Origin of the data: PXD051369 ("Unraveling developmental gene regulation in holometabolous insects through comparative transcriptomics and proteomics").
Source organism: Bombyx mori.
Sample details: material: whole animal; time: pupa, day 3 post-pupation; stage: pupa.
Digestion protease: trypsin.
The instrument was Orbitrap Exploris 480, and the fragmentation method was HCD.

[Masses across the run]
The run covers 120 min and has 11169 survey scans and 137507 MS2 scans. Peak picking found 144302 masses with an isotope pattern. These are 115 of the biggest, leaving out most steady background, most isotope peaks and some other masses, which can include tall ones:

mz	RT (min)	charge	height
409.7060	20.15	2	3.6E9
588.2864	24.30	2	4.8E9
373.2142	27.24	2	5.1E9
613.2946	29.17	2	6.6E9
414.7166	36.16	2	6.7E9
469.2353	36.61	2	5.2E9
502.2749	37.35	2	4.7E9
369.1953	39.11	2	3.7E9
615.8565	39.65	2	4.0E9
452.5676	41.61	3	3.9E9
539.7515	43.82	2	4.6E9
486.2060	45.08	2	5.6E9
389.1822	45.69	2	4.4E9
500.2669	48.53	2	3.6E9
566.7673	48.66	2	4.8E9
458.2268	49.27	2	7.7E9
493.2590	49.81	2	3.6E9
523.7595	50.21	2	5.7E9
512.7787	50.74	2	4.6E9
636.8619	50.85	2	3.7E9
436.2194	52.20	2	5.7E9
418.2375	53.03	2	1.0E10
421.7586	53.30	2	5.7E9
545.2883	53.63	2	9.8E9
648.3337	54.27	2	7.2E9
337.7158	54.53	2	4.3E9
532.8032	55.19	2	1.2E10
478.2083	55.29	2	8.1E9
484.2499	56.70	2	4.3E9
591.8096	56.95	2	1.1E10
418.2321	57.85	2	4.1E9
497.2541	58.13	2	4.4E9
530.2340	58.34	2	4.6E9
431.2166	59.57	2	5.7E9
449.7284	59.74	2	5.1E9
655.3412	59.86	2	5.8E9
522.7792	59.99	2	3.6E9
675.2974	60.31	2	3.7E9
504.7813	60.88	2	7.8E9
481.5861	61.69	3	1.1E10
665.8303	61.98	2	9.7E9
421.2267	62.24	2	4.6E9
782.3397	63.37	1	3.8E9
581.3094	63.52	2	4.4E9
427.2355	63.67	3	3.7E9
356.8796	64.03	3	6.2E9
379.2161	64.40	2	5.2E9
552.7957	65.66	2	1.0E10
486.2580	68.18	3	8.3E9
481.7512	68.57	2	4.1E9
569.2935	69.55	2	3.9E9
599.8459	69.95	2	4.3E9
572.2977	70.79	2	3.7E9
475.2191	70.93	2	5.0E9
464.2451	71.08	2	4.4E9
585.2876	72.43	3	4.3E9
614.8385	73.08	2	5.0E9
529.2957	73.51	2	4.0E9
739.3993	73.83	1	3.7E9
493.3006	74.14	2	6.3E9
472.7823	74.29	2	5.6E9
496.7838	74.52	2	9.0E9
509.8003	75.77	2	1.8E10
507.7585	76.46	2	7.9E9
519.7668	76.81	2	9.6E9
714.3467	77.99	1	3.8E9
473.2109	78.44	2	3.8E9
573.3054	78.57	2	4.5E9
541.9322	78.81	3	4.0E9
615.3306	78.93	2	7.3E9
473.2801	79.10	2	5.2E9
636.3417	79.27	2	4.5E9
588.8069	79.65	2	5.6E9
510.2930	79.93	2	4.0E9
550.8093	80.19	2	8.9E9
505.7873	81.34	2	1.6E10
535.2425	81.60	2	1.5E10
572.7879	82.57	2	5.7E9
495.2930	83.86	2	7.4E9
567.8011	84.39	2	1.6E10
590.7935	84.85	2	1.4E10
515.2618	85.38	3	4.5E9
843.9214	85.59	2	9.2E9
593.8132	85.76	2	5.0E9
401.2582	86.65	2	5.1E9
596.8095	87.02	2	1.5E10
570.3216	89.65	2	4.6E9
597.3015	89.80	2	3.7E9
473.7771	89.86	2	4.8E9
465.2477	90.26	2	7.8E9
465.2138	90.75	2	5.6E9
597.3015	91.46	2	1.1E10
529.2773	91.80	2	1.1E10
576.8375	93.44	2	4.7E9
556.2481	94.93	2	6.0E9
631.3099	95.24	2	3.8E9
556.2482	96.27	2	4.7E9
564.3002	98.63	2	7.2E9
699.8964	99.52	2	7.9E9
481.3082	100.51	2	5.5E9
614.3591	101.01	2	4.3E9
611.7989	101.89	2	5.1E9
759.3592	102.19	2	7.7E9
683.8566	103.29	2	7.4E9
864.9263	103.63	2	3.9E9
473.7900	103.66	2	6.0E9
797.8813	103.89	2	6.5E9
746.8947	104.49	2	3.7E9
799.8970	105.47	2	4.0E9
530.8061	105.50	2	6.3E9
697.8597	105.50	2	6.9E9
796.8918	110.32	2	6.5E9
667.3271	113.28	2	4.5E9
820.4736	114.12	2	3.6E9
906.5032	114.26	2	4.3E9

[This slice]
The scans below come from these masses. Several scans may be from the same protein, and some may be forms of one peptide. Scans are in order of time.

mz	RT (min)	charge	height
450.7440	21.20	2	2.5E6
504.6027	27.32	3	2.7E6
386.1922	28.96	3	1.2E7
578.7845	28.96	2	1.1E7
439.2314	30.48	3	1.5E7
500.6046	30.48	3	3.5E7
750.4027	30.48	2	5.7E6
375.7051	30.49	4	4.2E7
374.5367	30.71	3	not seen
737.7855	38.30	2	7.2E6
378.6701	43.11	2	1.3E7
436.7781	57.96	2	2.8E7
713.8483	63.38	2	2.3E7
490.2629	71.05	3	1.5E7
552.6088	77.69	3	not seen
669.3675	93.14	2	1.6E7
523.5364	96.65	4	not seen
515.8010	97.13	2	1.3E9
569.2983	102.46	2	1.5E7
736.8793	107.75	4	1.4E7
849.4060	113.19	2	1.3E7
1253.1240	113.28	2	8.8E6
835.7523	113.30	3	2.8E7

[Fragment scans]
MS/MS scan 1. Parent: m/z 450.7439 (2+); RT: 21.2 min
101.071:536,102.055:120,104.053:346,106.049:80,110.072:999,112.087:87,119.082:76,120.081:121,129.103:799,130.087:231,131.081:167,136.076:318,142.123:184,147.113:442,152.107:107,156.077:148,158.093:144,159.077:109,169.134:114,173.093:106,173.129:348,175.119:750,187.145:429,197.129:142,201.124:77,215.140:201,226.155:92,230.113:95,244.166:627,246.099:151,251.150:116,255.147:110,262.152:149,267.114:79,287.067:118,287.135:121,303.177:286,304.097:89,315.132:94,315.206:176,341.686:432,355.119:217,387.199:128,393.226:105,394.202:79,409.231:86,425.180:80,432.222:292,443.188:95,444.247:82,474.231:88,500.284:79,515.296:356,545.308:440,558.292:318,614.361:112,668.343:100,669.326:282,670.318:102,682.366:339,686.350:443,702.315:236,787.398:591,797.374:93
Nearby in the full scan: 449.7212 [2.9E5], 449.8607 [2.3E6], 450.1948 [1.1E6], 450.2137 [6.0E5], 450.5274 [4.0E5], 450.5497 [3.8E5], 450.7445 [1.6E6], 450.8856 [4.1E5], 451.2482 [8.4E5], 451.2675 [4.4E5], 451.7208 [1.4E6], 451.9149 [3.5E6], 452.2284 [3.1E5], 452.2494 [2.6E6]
Proposed peptide: LTQNEAPK
Confidence: 99%
Peak labels: 129.103 (y1-H2O) | 244.166 (y2) | 787.398 (y7) | 101.071 (Imm-Q) | 686.350 (y6) | 147.113 (y1) | 187.145 (a2) | 558.292 (y5) | 669.326 (y6-NH3) | 130.087 (y1-NH3) | 215.140 (b2) | 315.206 (y3) | 197.129 (b2-H2O) | 102.055 (Imm-E) | 668.343 (y6-H2O) | 443.188 (internal QNEA) | 315.132 (internal NEA) | 226.155 (y2-H2O) | 444.247 (y4) | 394.202 (y7++)

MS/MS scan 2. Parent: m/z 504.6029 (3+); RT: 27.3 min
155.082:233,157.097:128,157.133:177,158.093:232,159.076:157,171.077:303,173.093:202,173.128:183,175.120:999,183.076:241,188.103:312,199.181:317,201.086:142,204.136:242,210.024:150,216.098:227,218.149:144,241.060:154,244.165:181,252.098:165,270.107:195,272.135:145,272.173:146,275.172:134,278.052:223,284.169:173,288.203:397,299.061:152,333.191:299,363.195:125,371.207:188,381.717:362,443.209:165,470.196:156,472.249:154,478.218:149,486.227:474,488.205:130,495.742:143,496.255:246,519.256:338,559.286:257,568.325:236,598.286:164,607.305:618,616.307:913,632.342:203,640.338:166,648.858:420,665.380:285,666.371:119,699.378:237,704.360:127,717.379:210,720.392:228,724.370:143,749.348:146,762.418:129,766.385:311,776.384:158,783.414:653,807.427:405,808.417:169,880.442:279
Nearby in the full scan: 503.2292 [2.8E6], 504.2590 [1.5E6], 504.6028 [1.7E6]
Proposed peptide: NTIRPSNIGSTSHK
Confidence: 99%
Peak labels: 616.307 (y6) | 783.414 (b7) | 648.858 (y12++) | 188.103 (a2) | 766.385 (b7-NH3) | 559.286 (y5) | 699.378 (y13++) | 216.098 (b2) | 371.207 (y3) | 284.169 (y2) | 640.338 (y12-NH3++) | 472.249 (y4)

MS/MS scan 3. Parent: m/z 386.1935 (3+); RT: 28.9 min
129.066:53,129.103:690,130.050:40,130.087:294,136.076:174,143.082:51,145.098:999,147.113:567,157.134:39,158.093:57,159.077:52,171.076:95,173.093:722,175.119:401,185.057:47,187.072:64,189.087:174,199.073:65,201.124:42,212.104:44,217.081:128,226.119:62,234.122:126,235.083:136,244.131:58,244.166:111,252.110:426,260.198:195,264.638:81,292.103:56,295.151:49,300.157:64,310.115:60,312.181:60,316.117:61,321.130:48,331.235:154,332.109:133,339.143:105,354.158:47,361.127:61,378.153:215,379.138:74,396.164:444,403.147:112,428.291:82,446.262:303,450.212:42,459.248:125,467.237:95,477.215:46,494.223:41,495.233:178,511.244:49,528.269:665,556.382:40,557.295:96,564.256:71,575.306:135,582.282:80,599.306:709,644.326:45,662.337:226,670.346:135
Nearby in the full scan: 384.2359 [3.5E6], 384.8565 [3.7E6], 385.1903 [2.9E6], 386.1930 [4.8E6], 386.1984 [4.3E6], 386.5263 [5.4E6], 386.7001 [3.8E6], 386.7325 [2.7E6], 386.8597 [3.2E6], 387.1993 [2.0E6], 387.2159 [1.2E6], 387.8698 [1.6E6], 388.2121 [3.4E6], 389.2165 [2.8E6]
Proposed peptide: NHSGVSEDALK
Confidence: 99%
Peak labels: 129.103 (y1-H2O) | 147.113 (y1) | 396.164 (b4) | 252.110 (b2) | 446.262 (y4) | 130.087 (y1-NH3) | 662.337 (y6) | 378.153 (b4-H2O) | 260.198 (y2) | 495.233 (b5) | 331.235 (y3) | 235.083 (b2-NH3) | 575.306 (y5) | 332.109 (internal SED) | 403.147 (internal SEDA) | 339.143 (b3) | 557.295 (y5-H2O) | 467.237 (a5) | 379.138 (b4-NH3) | 564.256 (b6-H2O) | 300.157 (internal DAL) | 226.119 (internal SGV-H2O) | 316.117 (internal EDA) | 244.131 (internal SGV) | 321.130 (b3-H2O) | 644.326 (y6-H2O)

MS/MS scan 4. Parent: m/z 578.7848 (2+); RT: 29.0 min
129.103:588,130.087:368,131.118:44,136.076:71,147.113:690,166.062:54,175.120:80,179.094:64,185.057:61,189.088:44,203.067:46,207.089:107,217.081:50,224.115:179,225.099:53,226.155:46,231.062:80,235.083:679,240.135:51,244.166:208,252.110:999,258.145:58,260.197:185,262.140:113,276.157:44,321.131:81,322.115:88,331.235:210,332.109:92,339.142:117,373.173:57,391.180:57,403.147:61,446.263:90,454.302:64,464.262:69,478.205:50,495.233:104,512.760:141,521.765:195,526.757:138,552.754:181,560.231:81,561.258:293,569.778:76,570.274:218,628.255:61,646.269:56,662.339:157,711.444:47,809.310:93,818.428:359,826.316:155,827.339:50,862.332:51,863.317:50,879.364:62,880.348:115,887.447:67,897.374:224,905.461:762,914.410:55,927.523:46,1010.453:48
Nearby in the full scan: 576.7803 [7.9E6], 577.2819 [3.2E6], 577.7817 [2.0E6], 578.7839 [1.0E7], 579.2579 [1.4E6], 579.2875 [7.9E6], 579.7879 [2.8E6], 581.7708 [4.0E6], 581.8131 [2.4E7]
The same neutral mass as scan 3, at another charge and at about the same time. Shared peaks include that scan's b2, b3, b5, y1, y2, y3, y4 and y6.
Proposed peptide: NHSGVSEDALK
Confidence: 99%
Peak labels: 252.110 (b2) | 905.461 (y9) | 147.113 (y1) | 235.083 (b2-NH3) | 129.103 (y1-H2O) | 130.087 (y1-NH3) | 818.428 (y8) | 897.374 (b9) | 570.274 (prec-NH3++) | 331.235 (y3) | 521.765 (y10++) | 260.197 (y2) | 224.115 (a2) | 662.339 (y6) | 512.760 (y10-H2O++) | 339.142 (b3) | 880.348 (b9-NH3) | 207.089 (internal HS-H2O) | 495.233 (b5) | 809.310 (b8-NH3) | 332.109 (internal SED) | 446.263 (y4) | 322.115 (b3-NH3) | 321.131 (b3-H2O) | 569.778 (prec-H2O++) | 887.447 (y9-H2O) | 879.364 (b9-H2O) | 403.147 (internal SEDA) | 373.173 (internal GVSE) | 225.099 (internal HS) | 478.205 (b5-NH3) | 217.081 (internal SE) | 1010.453 (b10) | 189.088 (internal SE-CO)

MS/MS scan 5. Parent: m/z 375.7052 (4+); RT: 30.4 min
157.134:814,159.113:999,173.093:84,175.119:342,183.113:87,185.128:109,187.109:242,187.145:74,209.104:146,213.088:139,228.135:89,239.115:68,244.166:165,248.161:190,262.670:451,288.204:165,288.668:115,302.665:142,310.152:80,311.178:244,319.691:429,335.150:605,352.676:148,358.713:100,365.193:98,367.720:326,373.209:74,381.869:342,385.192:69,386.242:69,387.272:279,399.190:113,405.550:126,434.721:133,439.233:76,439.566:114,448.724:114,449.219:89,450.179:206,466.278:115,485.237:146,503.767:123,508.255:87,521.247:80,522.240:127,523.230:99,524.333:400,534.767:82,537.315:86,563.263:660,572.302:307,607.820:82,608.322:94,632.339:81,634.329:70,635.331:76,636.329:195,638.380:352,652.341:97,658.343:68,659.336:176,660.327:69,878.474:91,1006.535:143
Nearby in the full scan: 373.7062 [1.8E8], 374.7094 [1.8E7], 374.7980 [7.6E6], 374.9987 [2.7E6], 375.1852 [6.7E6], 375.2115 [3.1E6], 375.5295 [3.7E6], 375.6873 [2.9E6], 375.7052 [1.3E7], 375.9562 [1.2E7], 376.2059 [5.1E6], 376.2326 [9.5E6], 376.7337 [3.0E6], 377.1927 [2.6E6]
Proposed peptide: AITAHQDRPYVTK
Confidence: 99%
Peak labels: 157.134 (a2) | 381.869 (y9+++) | 572.302 (y9++) | 248.161 (y2) | 1006.535 (y8) | 302.665 (b6-H2O++) | 405.550 (y10+++) | 503.767 (y8++) | 439.566 (y11+++ iso1) | 185.128 (b2) | 608.322 (y10++ iso1) | 878.474 (y7) | 607.820 (y10++) | 310.152 (internal TAH) | 439.233 (y11+++) | 385.192 (b10+++) | 658.343 (y11++)

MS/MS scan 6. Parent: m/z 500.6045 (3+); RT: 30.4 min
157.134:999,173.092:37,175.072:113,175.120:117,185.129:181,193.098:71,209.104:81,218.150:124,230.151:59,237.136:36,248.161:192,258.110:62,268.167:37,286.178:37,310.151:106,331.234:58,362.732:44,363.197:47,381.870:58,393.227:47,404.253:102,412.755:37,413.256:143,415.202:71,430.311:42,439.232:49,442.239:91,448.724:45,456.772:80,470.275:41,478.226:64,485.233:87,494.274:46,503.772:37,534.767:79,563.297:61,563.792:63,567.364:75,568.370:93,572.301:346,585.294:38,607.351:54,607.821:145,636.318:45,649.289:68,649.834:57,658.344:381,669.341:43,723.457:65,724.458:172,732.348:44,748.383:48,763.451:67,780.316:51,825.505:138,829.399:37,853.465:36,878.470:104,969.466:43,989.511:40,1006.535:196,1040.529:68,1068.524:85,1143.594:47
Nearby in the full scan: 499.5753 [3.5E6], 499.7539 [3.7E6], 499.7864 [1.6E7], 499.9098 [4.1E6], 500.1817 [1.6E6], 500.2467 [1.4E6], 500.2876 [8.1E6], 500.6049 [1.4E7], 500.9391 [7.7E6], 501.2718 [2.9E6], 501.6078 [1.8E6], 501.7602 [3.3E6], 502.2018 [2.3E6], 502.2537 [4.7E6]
Same neutral mass as scan 5, at another charge and at about the same time. The peaks in common include scan 5's y2, y7, y8, y8++, y9++, y10++, y11++ and y11+++.
Proposed peptide: AITAHQDRPYVTK
Confidence: 99%
Peak labels: 157.134 (a2) | 658.344 (y11++) | 572.301 (y9++) | 1006.535 (y8) | 248.161 (y2) | 185.129 (b2) | 607.821 (y10++) | 310.151 (internal TAH) | 878.470 (y7) | 209.104 (internal AH) | 763.451 (y6) | 563.792 (y9-NH3++) | 563.297 (y9-H2O++) | 230.151 (y2-H2O) | 649.834 (y11-NH3++) | 607.351 (y5) | 439.232 (y11+++) | 1143.594 (y9) | 494.274 (b5) | 989.511 (y8-NH3) | 268.167 (b3-H2O) | 503.772 (y8++) | 173.092 (internal TA) | 286.178 (b3)

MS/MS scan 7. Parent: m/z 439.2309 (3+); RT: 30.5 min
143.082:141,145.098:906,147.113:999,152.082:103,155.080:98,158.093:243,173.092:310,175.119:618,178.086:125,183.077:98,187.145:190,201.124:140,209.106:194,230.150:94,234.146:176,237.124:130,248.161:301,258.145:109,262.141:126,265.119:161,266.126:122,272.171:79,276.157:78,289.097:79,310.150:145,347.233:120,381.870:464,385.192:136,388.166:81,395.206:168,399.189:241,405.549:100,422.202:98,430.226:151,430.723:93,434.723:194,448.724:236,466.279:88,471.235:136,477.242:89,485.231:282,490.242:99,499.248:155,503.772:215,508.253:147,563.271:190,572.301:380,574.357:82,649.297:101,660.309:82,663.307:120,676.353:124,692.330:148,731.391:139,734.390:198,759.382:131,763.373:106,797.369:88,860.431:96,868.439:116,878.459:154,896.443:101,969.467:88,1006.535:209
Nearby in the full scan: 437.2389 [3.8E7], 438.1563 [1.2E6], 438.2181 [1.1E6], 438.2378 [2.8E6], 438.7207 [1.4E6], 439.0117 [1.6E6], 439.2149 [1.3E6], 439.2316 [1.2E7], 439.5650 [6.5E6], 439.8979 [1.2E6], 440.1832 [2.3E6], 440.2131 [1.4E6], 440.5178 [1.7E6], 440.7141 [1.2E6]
Compared with scan 6, this peptide measures about 184.12 Da lighter. The two peak together, so the shorter may have broken off the longer in the ion source. Recurring here: scan 6's y2, y8, y8++ and y9++. Shifted by that mass: scan 6's b5 to 310.150 (b3 here).
Proposed peptide: TAHQDRPYVTK
Confidence: 99%
Peak labels: 147.113 (y1) | 145.098 (a2) | 381.870 (y9+++) | 572.301 (y9++) | 173.092 (b2) | 248.161 (y2) | 485.231 (b8++) | 503.772 (y8++) | 1006.535 (y8) | 310.150 (b3) | 347.233 (y3) | 405.549 (y10+++) | 155.080 (b2-H2O) | 230.150 (y2-H2O)

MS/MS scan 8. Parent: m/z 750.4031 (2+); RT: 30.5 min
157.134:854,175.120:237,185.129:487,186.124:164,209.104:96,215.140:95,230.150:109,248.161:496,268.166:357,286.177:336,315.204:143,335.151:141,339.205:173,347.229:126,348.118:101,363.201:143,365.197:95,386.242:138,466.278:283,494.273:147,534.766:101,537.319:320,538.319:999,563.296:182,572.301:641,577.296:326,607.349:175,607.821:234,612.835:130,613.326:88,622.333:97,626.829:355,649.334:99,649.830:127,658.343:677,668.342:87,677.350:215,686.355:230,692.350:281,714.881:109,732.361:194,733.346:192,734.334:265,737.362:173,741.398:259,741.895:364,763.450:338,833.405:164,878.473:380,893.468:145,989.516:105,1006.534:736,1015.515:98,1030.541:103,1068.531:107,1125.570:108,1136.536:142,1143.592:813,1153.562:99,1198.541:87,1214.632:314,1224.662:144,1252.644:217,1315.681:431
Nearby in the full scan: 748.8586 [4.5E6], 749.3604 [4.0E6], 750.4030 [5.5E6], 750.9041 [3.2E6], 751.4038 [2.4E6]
The same neutral mass as scan 6, at another charge and at about the same time. Recurring here: that scan's y5, y6, y7, y8, y9, y9++, y10++ and y11++.
Proposed peptide: AITAHQDRPYVTK
Confidence: 99%
Peak labels: 157.134 (a2) | 1143.592 (y9) | 1006.534 (y8) | 658.343 (y11++) | 572.301 (y9++) | 248.161 (y2) | 185.129 (b2) | 1315.681 (y11) | 878.473 (y7) | 741.895 (prec-NH3++) | 268.166 (b3-H2O) | 626.829 (b11++) | 763.450 (y6) | 286.177 (b3) | 577.296 (b10++) | 1214.632 (y10) | 466.278 (a5) | 741.398 (prec-H2O++) | 607.821 (y10++) | 1252.644 (b11) | 677.350 (b12++) | 563.296 (y9-H2O++) | 607.349 (y5) | 737.362 (b7) | 339.205 (b4-H2O) | 494.273 (b5) | 893.468 (b8) | 649.830 (y11-NH3++) | 347.229 (y3) | 230.150 (y2-H2O) | 714.881 (y12++) | 1125.570 (y9-H2O) | 989.516 (y8-NH3) | 649.334 (y11-H2O++) | 622.333 (b6) | 209.104 (internal AH) | 215.140 (internal IT) | 668.342 (b12-H2O++)

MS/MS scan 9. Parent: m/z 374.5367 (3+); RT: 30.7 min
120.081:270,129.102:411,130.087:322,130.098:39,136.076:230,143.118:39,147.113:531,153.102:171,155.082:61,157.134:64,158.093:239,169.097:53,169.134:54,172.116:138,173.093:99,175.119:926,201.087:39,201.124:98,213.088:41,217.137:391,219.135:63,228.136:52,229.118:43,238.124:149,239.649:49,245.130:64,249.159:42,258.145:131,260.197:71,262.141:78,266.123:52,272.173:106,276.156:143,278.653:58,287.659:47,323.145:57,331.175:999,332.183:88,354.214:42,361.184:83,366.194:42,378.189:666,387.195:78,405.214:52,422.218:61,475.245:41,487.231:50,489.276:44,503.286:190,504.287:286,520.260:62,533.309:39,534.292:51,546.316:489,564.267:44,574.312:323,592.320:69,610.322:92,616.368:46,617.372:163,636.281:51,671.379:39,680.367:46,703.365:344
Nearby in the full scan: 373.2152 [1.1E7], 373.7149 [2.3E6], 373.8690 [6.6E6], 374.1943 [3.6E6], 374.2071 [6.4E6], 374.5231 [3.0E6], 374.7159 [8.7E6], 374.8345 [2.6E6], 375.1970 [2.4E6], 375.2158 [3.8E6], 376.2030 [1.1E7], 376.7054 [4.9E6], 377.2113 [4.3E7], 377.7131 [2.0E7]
Proposed peptide: NKFASAENLK
Confidence: 40%
Peak labels: 331.175 (y6++) | 147.113 (y1) | 129.102 (y1-H2O) | 574.312 (y5) | 130.087 (y1-NH3) | 504.287 (y9++) | 120.081 (Imm-F) | 503.286 (y4) | 260.197 (y2) | 278.653 (y5-H2O++) | 287.659 (y5++)

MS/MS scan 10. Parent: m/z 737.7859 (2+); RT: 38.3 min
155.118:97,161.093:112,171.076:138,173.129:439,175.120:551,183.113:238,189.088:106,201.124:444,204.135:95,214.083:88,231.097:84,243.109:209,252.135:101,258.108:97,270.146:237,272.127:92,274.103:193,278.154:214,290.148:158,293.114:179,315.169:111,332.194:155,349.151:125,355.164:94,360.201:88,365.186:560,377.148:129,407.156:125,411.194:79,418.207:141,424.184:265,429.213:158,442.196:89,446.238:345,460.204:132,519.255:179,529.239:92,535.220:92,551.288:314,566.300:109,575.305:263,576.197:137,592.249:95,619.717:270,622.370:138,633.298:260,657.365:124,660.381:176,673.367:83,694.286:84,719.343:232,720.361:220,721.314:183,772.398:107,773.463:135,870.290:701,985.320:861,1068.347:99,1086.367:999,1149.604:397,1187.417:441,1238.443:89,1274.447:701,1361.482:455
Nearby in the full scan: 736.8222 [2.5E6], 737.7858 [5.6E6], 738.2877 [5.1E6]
Proposed peptide: no confident match

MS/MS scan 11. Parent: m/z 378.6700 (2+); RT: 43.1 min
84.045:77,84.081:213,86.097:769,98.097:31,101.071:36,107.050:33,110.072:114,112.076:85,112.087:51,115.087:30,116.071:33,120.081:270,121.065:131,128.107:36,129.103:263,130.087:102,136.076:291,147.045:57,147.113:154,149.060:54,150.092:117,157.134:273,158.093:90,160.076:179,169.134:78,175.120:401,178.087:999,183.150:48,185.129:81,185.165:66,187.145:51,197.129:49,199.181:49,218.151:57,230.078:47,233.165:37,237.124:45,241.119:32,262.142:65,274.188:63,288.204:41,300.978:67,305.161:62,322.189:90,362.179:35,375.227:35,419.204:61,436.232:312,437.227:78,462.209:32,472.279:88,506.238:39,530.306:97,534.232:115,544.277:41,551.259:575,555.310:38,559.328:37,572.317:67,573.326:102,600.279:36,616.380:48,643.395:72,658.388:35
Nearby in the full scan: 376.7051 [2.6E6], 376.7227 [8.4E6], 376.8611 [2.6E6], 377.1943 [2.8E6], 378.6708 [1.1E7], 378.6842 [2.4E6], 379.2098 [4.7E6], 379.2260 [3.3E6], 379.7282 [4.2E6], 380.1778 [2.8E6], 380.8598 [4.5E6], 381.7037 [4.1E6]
Proposed peptide: unidentified

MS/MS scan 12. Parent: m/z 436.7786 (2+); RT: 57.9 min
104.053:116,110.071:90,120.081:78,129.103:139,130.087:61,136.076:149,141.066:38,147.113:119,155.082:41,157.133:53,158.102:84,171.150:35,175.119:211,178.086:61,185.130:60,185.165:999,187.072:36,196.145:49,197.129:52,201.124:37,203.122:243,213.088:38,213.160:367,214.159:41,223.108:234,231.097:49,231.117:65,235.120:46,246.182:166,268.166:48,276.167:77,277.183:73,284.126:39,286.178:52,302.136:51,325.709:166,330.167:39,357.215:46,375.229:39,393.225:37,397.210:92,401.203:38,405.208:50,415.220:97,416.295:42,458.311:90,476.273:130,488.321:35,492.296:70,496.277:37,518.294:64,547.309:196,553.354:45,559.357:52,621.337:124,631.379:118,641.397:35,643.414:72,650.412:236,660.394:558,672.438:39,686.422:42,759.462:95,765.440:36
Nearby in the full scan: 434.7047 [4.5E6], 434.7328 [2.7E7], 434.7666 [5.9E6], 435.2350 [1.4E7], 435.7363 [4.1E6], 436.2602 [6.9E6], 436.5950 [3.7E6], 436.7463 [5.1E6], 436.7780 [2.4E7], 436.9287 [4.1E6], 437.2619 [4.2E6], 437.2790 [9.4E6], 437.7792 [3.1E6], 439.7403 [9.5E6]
Proposed peptide: LVLATEVK
Confidence: 99%
Peak labels: 185.165 (a2) | 660.394 (y6) | 213.160 (b2) | 547.309 (y5) | 246.182 (y2) | 129.103 (y1-H2O) | 476.273 (y4) | 147.113 (y1) | 415.220 (internal LATE) | 759.462 (y7) | 130.087 (y1-NH3) | 185.130 (internal LA) | 157.133 (internal LA-CO) | 286.178 (internal LAT) | 302.136 (internal ATE) | 231.097 (internal TE) | 268.166 (internal LAT-H2O) | 357.215 (y3-H2O) | 330.167 (internal TEV) | 284.126 (internal ATE-H2O) | 401.203 (internal ATEV) | 213.088 (internal TE-H2O)

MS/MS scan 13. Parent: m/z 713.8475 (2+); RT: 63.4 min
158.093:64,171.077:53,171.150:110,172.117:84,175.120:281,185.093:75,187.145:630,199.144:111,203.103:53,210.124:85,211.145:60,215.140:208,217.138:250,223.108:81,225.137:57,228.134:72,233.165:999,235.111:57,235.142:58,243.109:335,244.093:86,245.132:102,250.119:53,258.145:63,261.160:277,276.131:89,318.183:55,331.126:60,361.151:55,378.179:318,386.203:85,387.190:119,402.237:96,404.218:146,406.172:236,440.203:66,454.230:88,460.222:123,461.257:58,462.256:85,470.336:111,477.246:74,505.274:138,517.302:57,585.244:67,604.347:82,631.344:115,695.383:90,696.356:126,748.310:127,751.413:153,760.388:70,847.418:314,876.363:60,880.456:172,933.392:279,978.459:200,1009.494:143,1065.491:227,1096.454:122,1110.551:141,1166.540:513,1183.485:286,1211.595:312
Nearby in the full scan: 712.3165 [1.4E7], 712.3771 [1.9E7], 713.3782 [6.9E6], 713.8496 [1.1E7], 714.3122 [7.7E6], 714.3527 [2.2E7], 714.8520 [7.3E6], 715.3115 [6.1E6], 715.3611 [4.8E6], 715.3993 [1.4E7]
Proposed peptide: FITSMSENIQEK
Confidence: 99%
Peak labels: 233.165 (a2) | 1166.540 (y10) | 847.418 (y7) | 261.160 (b2) | 1065.491 (y9) | 978.459 (y8) | 404.218 (y3) | 387.190 (y3-NH3) | 631.344 (y5) | 386.203 (y3-H2O) | 760.388 (y6) | 258.145 (y2-H2O) | 331.126 (internal SEN) | 517.302 (y4)

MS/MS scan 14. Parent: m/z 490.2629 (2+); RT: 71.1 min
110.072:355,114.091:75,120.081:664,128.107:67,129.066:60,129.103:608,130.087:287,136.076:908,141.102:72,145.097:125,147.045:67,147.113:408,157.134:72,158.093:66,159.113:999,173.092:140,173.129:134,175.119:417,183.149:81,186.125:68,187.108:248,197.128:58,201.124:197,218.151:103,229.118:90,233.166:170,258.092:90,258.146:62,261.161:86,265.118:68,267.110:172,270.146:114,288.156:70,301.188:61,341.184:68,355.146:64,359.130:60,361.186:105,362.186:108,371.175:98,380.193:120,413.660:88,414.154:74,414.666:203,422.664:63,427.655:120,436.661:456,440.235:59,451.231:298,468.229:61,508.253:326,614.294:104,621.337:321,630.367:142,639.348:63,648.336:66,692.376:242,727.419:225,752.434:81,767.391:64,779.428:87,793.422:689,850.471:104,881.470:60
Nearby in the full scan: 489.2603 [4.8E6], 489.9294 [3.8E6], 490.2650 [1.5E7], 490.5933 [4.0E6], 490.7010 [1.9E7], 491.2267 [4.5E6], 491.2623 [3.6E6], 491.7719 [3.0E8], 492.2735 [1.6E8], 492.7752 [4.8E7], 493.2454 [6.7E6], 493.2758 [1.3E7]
Proposed peptide: SVTALFADR
Confidence: 99%
Peak labels: 159.113 (a2) | 793.422 (y7) | 120.081 (Imm-F) | 175.119 (y1) | 508.253 (y4) | 621.337 (y5) | 187.108 (b2) | 692.376 (y6) | 270.146 (b3-H2O) | 361.186 (y3) | 288.156 (b3) | 341.184 (b4-H2O) | 158.093 (y1-NH3)

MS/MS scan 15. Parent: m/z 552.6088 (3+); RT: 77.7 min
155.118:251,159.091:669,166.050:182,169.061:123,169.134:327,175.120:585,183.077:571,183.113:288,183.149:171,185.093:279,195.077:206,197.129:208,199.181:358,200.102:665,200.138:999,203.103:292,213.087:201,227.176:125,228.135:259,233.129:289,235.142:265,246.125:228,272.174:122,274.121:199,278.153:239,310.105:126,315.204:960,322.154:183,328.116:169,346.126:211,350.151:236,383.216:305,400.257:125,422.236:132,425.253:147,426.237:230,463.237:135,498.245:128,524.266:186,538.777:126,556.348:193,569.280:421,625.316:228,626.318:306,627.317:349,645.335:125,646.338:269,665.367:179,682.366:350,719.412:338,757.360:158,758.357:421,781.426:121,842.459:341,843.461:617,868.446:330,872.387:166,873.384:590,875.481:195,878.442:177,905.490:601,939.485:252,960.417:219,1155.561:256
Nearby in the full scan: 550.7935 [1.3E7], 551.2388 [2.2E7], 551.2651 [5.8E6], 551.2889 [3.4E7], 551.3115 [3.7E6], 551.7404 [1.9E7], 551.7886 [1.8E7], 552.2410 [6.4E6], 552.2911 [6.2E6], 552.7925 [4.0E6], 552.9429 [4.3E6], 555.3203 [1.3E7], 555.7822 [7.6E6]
Proposed peptide: NLSSVSEAWIADHAR
Confidence: 99%
Peak labels: 200.138 (a2) | 159.091 (Imm-W) | 175.120 (y1) | 569.280 (y5) | 682.366 (y6) | 868.446 (y7) | 383.216 (y3) | 228.135 (b2) | 1155.561 (y10) | 939.485 (y8) | 498.245 (y4)

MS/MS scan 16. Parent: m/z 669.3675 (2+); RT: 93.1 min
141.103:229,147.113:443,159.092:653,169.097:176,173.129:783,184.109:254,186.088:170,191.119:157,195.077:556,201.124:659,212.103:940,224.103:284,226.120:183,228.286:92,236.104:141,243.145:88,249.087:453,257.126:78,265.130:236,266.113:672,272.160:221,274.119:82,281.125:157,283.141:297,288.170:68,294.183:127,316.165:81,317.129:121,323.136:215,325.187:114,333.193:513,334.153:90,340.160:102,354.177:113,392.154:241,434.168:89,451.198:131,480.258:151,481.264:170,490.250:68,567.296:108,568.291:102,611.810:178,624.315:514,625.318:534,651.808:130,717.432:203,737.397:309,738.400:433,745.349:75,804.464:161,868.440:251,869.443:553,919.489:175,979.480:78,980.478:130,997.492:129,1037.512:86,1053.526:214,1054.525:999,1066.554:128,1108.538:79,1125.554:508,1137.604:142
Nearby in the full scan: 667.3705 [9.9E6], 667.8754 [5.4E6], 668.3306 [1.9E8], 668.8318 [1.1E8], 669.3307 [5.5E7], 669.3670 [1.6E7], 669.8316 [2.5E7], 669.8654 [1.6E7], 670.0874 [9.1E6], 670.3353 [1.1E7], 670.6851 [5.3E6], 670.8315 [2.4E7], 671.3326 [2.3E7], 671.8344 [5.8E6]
Proposed peptide: SLAFDSPQVVFK
Confidence: 90%
Peak labels: 173.129 (a2) | 201.124 (b2) | 147.113 (y1) | 272.160 (b3) | 717.432 (y6) | 919.489 (y8) | 804.464 (y7) | 1137.604 (y10) | 1066.554 (y9) | 294.183 (y2)

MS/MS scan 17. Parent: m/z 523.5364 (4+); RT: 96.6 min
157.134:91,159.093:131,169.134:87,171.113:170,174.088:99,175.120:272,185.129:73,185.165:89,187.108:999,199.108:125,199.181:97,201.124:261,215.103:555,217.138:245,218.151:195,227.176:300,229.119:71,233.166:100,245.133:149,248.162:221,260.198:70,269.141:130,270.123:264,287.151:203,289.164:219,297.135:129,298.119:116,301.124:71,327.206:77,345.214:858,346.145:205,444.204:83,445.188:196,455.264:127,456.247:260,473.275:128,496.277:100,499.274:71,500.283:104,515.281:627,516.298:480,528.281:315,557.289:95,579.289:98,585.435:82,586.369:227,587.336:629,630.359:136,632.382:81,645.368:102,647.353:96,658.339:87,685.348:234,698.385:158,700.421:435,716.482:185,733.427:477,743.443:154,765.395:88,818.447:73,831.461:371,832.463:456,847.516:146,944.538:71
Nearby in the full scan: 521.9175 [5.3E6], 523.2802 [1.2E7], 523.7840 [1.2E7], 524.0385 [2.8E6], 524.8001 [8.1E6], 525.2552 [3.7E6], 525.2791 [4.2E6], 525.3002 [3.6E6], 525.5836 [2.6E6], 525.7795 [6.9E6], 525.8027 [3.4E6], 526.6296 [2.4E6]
Proposed peptide: RLEELGAALEEHLILDNR
Confidence: 90%
Peak labels: 528.281 (b4) | 175.120 (y1) | 289.164 (y2) | 698.385 (b6) | 743.443 (y6) | 630.359 (y5) | 500.283 (a4)
Probably mixed in: DVMLAPLMR, charge 2, m/z 523.28; its peaks: 215.103 (b2) | 346.145 (b3) | 516.298 (y4) | 587.336 (y5) | 700.421 (y6) | 831.461 (y7)

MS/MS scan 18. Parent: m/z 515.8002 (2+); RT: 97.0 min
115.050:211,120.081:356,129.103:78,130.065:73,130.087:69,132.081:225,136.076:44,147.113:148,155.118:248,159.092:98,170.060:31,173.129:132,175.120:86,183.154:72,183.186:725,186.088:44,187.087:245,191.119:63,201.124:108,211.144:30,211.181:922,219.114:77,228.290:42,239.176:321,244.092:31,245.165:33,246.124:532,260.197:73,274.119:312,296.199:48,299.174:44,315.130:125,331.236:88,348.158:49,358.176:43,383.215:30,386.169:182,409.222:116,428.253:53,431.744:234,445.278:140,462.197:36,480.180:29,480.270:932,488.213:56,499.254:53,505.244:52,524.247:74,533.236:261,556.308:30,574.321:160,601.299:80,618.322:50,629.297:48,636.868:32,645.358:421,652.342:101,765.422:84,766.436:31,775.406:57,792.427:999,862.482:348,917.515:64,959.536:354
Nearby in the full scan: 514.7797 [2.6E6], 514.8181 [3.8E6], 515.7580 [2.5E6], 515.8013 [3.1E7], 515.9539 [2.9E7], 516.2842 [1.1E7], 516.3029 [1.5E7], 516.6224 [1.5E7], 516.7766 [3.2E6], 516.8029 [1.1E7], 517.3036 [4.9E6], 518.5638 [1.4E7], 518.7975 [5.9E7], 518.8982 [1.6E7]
Proposed peptide: KKEAAENIK
Confidence: 50%
Peak labels: 645.358 (y6) | 574.321 (y5) | 147.113 (y1) | 129.103 (y1-H2O) | 260.197 (y2) | 130.087 (y1-NH3) | 556.308 (y5-H2O)
Probably mixed in: SWLSLPPLKDAYR, charge 3, m/z 515.95; its peaks: 175.120 (y1) | 274.119 (b2) | 409.222 (y3) | 524.247 (y4) | 652.342 (y5) | 765.422 (y6) | 862.482 (y7) | 959.536 (y8)

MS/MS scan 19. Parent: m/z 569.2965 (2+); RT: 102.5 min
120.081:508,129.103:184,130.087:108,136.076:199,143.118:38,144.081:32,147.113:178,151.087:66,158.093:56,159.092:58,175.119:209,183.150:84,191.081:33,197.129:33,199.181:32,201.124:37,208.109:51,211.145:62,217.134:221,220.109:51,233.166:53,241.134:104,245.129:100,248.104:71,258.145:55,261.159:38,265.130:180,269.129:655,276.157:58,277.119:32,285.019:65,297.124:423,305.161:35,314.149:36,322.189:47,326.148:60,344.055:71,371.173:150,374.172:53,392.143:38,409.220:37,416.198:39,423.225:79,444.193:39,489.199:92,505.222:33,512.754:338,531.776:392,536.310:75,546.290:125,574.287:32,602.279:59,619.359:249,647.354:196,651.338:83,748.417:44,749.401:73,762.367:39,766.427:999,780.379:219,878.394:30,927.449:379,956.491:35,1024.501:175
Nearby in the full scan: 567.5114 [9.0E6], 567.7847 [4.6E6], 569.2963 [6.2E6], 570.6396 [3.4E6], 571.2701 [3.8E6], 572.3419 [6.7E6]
Proposed peptide: IPFEDLFEK
Confidence: 99%
Peak labels: 120.081 (Imm-F) | 927.449 (y7) | 512.754 (y8++) | 780.379 (y6) | 129.103 (y1-H2O) | 147.113 (y1) | 1024.501 (y8) | 130.087 (y1-NH3) | 489.199 (internal PFED) | 183.150 (a2) | 651.338 (y5) | 423.225 (y3) | 536.310 (y4) | 211.145 (b2) | 602.279 (b5) | 276.157 (y2) | 258.145 (y2-H2O) | 374.172 (internal PFE) | 762.367 (y6-H2O) | 392.143 (internal FED) | 574.287 (a5)

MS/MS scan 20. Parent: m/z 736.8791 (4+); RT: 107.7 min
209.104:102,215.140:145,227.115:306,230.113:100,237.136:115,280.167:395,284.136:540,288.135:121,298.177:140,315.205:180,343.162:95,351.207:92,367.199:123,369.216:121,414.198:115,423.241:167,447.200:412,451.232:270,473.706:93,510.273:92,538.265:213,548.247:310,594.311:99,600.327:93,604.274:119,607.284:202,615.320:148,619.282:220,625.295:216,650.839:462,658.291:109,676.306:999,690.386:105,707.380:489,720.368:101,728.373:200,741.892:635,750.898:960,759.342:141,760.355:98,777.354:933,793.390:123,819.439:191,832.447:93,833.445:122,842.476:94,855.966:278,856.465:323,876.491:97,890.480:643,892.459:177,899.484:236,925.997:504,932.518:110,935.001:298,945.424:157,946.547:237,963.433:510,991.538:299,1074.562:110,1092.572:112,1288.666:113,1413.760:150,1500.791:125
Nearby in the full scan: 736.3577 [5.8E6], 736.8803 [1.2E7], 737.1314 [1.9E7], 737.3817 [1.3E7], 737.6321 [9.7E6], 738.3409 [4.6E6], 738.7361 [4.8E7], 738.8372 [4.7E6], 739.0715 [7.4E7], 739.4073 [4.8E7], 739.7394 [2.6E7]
Proposed peptide: none found

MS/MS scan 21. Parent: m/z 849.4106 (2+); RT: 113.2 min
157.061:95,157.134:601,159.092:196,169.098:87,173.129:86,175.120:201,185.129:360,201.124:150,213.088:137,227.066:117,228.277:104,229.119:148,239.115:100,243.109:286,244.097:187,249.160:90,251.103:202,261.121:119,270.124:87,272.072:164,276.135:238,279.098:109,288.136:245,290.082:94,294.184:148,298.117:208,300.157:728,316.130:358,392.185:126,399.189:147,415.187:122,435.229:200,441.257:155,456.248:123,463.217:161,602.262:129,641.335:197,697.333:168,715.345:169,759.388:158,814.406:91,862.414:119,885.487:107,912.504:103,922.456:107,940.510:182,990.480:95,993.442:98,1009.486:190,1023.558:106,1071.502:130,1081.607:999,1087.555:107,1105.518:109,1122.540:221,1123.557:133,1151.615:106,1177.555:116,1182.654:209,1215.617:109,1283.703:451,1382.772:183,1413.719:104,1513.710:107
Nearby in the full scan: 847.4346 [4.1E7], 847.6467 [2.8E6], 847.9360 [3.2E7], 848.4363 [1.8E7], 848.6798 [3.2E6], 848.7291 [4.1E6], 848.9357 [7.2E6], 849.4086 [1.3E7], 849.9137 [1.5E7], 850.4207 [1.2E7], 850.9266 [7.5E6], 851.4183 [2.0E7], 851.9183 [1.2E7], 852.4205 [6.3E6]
Proposed peptide: ALDYIDFTHTLFQN
Confidence: 99%
Peak labels: 300.157 (b3) | 157.134 (a2) | 185.129 (b2) | 243.109 (y2-H2O) | 1122.540 (y9) | 435.229 (a4) | 244.097 (y2-NH3) | 463.217 (b4) | 759.388 (y6) | 392.185 (internal LDY) | 261.121 (y2) | 1177.555 (b10) | 1105.518 (y9-NH3) | 1513.710 (y12) | 990.480 (y8-NH3)

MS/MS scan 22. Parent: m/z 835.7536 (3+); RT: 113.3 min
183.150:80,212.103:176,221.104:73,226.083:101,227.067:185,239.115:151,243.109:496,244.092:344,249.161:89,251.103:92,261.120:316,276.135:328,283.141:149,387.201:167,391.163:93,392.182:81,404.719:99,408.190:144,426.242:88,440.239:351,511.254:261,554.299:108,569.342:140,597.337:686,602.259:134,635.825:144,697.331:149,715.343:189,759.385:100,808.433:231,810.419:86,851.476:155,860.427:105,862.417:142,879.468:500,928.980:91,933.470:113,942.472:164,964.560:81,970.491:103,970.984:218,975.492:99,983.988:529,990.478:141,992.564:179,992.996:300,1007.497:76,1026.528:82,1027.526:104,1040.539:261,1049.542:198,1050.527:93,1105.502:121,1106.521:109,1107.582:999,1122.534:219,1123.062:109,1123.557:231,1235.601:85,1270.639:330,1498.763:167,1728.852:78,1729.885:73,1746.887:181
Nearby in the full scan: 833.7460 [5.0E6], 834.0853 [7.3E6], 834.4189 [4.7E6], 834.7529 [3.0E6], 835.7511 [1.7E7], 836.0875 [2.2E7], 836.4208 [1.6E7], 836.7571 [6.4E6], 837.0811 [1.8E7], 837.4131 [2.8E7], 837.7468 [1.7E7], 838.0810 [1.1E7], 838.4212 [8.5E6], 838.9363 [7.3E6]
Against scan 21, this peptide measures about 807.43 Da heavier. Shared peaks include scan 21's y2, y6 and y9. Shifted by that mass: that scan's b2 to 992.564 (b9 here), b3 to 1107.582 (b10 here), b4 to 1270.639 (b11 here).
Proposed peptide: TERPIPNALDYIDFTHTLFQN
Confidence: 99%
Peak labels: 1107.582 (b10) | 597.337 (b5) | 983.988 (b17-H2O++) | 879.468 (b8) | 243.109 (y2-H2O) | 440.239 (b8++) | 244.092 (y2-NH3) | 1270.639 (b11) | 276.135 (internal FQ) | 261.120 (y2) | 992.996 (b17++) | 1040.539 (b18-H2O++) | 511.254 (internal PNALD) | 1123.557 (b19++ iso1) | 808.433 (b7) | 1122.534 (y9) | 1049.542 (b18++) | 1746.887 (b15) | 992.564 (b9) | 212.103 (internal PN) | 387.201 (b3) | 1498.763 (b13) | 942.472 (b16++) | 851.476 (a8) | 239.115 (internal TH) | 283.141 (internal PNA) | 635.825 (b11++) | 408.190 (y3) | 990.478 (y8-NH3) | 569.342 (a5) | 1105.502 (y9-NH3) | 933.470 (b16-H2O++) | 1123.062 (b19++) | 554.299 (b10++) | 860.427 (y7) | 759.385 (y6) | 404.719 (b7++) | 391.163 (y3-NH3) | 1235.601 (y10) | 392.182 (internal LDY) | 964.560 (a9) | 1728.852 (b15-H2O) | 1007.497 (y8) | 221.104 (internal TH-H2O)

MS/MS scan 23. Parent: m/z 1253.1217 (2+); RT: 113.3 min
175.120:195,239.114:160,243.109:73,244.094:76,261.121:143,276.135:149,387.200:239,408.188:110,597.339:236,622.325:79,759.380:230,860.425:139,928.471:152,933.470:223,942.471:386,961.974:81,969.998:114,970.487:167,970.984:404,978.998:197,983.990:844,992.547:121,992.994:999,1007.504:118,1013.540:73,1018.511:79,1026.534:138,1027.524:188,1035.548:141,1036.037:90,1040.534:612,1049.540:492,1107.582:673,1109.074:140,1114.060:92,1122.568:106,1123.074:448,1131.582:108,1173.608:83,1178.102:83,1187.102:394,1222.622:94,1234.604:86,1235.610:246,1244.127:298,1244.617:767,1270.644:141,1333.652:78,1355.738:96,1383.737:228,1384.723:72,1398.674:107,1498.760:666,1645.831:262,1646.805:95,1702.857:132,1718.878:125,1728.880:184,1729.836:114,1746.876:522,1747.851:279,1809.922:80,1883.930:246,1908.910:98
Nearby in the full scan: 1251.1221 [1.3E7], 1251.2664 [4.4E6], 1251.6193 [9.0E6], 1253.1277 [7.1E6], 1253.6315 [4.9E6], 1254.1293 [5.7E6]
Same neutral mass as scan 22, at another charge and at about the same time. Shared peaks include scan 22's b18++, b19++, y2, y3, y6, y7, y8 and y10.
Proposed peptide: TERPIPNALDYIDFTHTLFQN
Confidence: 99%
Peak labels: 992.994 (b17++) | 983.990 (b17-H2O++) | 1244.617 (prec-NH3++) | 1107.582 (b10) | 1498.760 (b13) | 1040.534 (b18-H2O++) | 1746.876 (b15) | 1049.540 (b18++) | 1123.074 (b19++) | 1187.102 (b20++) | 942.471 (b16++) | 1244.127 (prec-H2O++) | 1645.831 (b14) | 1235.610 (y10) | 1883.930 (b16) | 387.200 (b3) | 597.339 (b5) | 759.380 (y6) | 1383.737 (b12) | 933.470 (b16-H2O++) | 1728.880 (b15-H2O) | 239.114 (internal TH) | 276.135 (internal FQ) | 261.121 (y2) | 1270.644 (b11) | 860.425 (y7) | 1718.878 (a15) | 992.547 (b9) | 1007.504 (y8) | 1729.836 (b15-NH3) | 408.188 (y3) | 1398.674 (y11) | 1908.910 (y16) | 1355.738 (a12) | 1114.060 (b19-H2O++) | 1178.102 (b20-H2O++) | 622.325 (y5) | 244.094 (y2-NH3) | 243.109 (y2-H2O)

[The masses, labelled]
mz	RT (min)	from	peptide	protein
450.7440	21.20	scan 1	LTQNEAPK	Protein odr-4 homolog (A0A8R2AP65)
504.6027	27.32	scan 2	NTIRPSNIGSTSHK	Rap1 Myb domain-containing protein (A0A8R2M654)
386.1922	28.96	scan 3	NHSGVSEDALK	Spectrin alpha chain (A0A8R2C711)
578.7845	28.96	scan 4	NHSGVSEDALK	Spectrin alpha chain (A0A8R2C711)
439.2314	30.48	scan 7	TAHQDRPYVTK	Spectrin alpha chain (A0A8R2C711)
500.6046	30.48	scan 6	AITAHQDRPYVTK	Spectrin alpha chain (A0A8R2C711)
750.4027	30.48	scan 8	AITAHQDRPYVTK	Spectrin alpha chain (A0A8R2C711)
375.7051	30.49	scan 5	AITAHQDRPYVTK	Spectrin alpha chain (A0A8R2C711)
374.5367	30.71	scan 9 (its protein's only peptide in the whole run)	NKFASAENLK (only a guess)	Uncharacterized protein (A0A8R2AJD8), if the peptide is right (rests on one peptide)
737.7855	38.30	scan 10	unassigned	-
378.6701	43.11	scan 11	unassigned	-
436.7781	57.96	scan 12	LVLATEVK	Fibrohexamerin-like (A0A8R2AF64)
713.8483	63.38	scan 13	FITSMSENIQEK	Fibrohexamerin-like (A0A8R2AF64)
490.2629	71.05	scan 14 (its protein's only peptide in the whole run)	SVTALFADR	Uncharacterized protein (A0A8R2R5A7) (rests on one peptide)
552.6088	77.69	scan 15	NLSSVSEAWIADHAR	Protein odr-4 homolog (A0A8R2AP65)
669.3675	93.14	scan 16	SLAFDSPQVVFK	Fibrohexamerin-like (A0A8R2AF64)
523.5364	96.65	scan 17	RLEELGAALEEHLILDNR	Spectrin alpha chain (A0A8R2C711)
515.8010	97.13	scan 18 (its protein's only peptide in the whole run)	KKEAAENIK (uncertain)	Cilia- and flagella-associated protein 99-like (A0A8R2ANX8), if the peptide is right (rests on one peptide)
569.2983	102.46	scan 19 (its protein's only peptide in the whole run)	IPFEDLFEK	Hyaluronidase (A0A8R2DJL2) (rests on one peptide)
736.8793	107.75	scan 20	unassigned	-
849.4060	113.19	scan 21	ALDYIDFTHTLFQN	Spectrin alpha chain (A0A8R2C711)
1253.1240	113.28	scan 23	TERPIPNALDYIDFTHTLFQN	Spectrin alpha chain (A0A8R2C711)
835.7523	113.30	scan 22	TERPIPNALDYIDFTHTLFQN	Spectrin alpha chain (A0A8R2C711)

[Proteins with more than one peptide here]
- Scans 1 and 15: 2 peptides of Protein odr-4 homolog (A0A8R2AP65). These scans cover residues 70-84 and 258-265 of its 466 residues.
- Scans 3, 4, 5, 6, 7, 8, 17, 21, 22 and 23: 6 peptides of Spectrin alpha chain (A0A8R2C711). These scans cover residues 2234-2251, 2286-2296, 2385-2397 and 2424-2444 of its 2444 residues.
- Scans 12, 13 and 16: 3 peptides of Fibrohexamerin-like (A0A8R2AF64). These scans cover residues 111-130 and 203-214 of its 241 residues.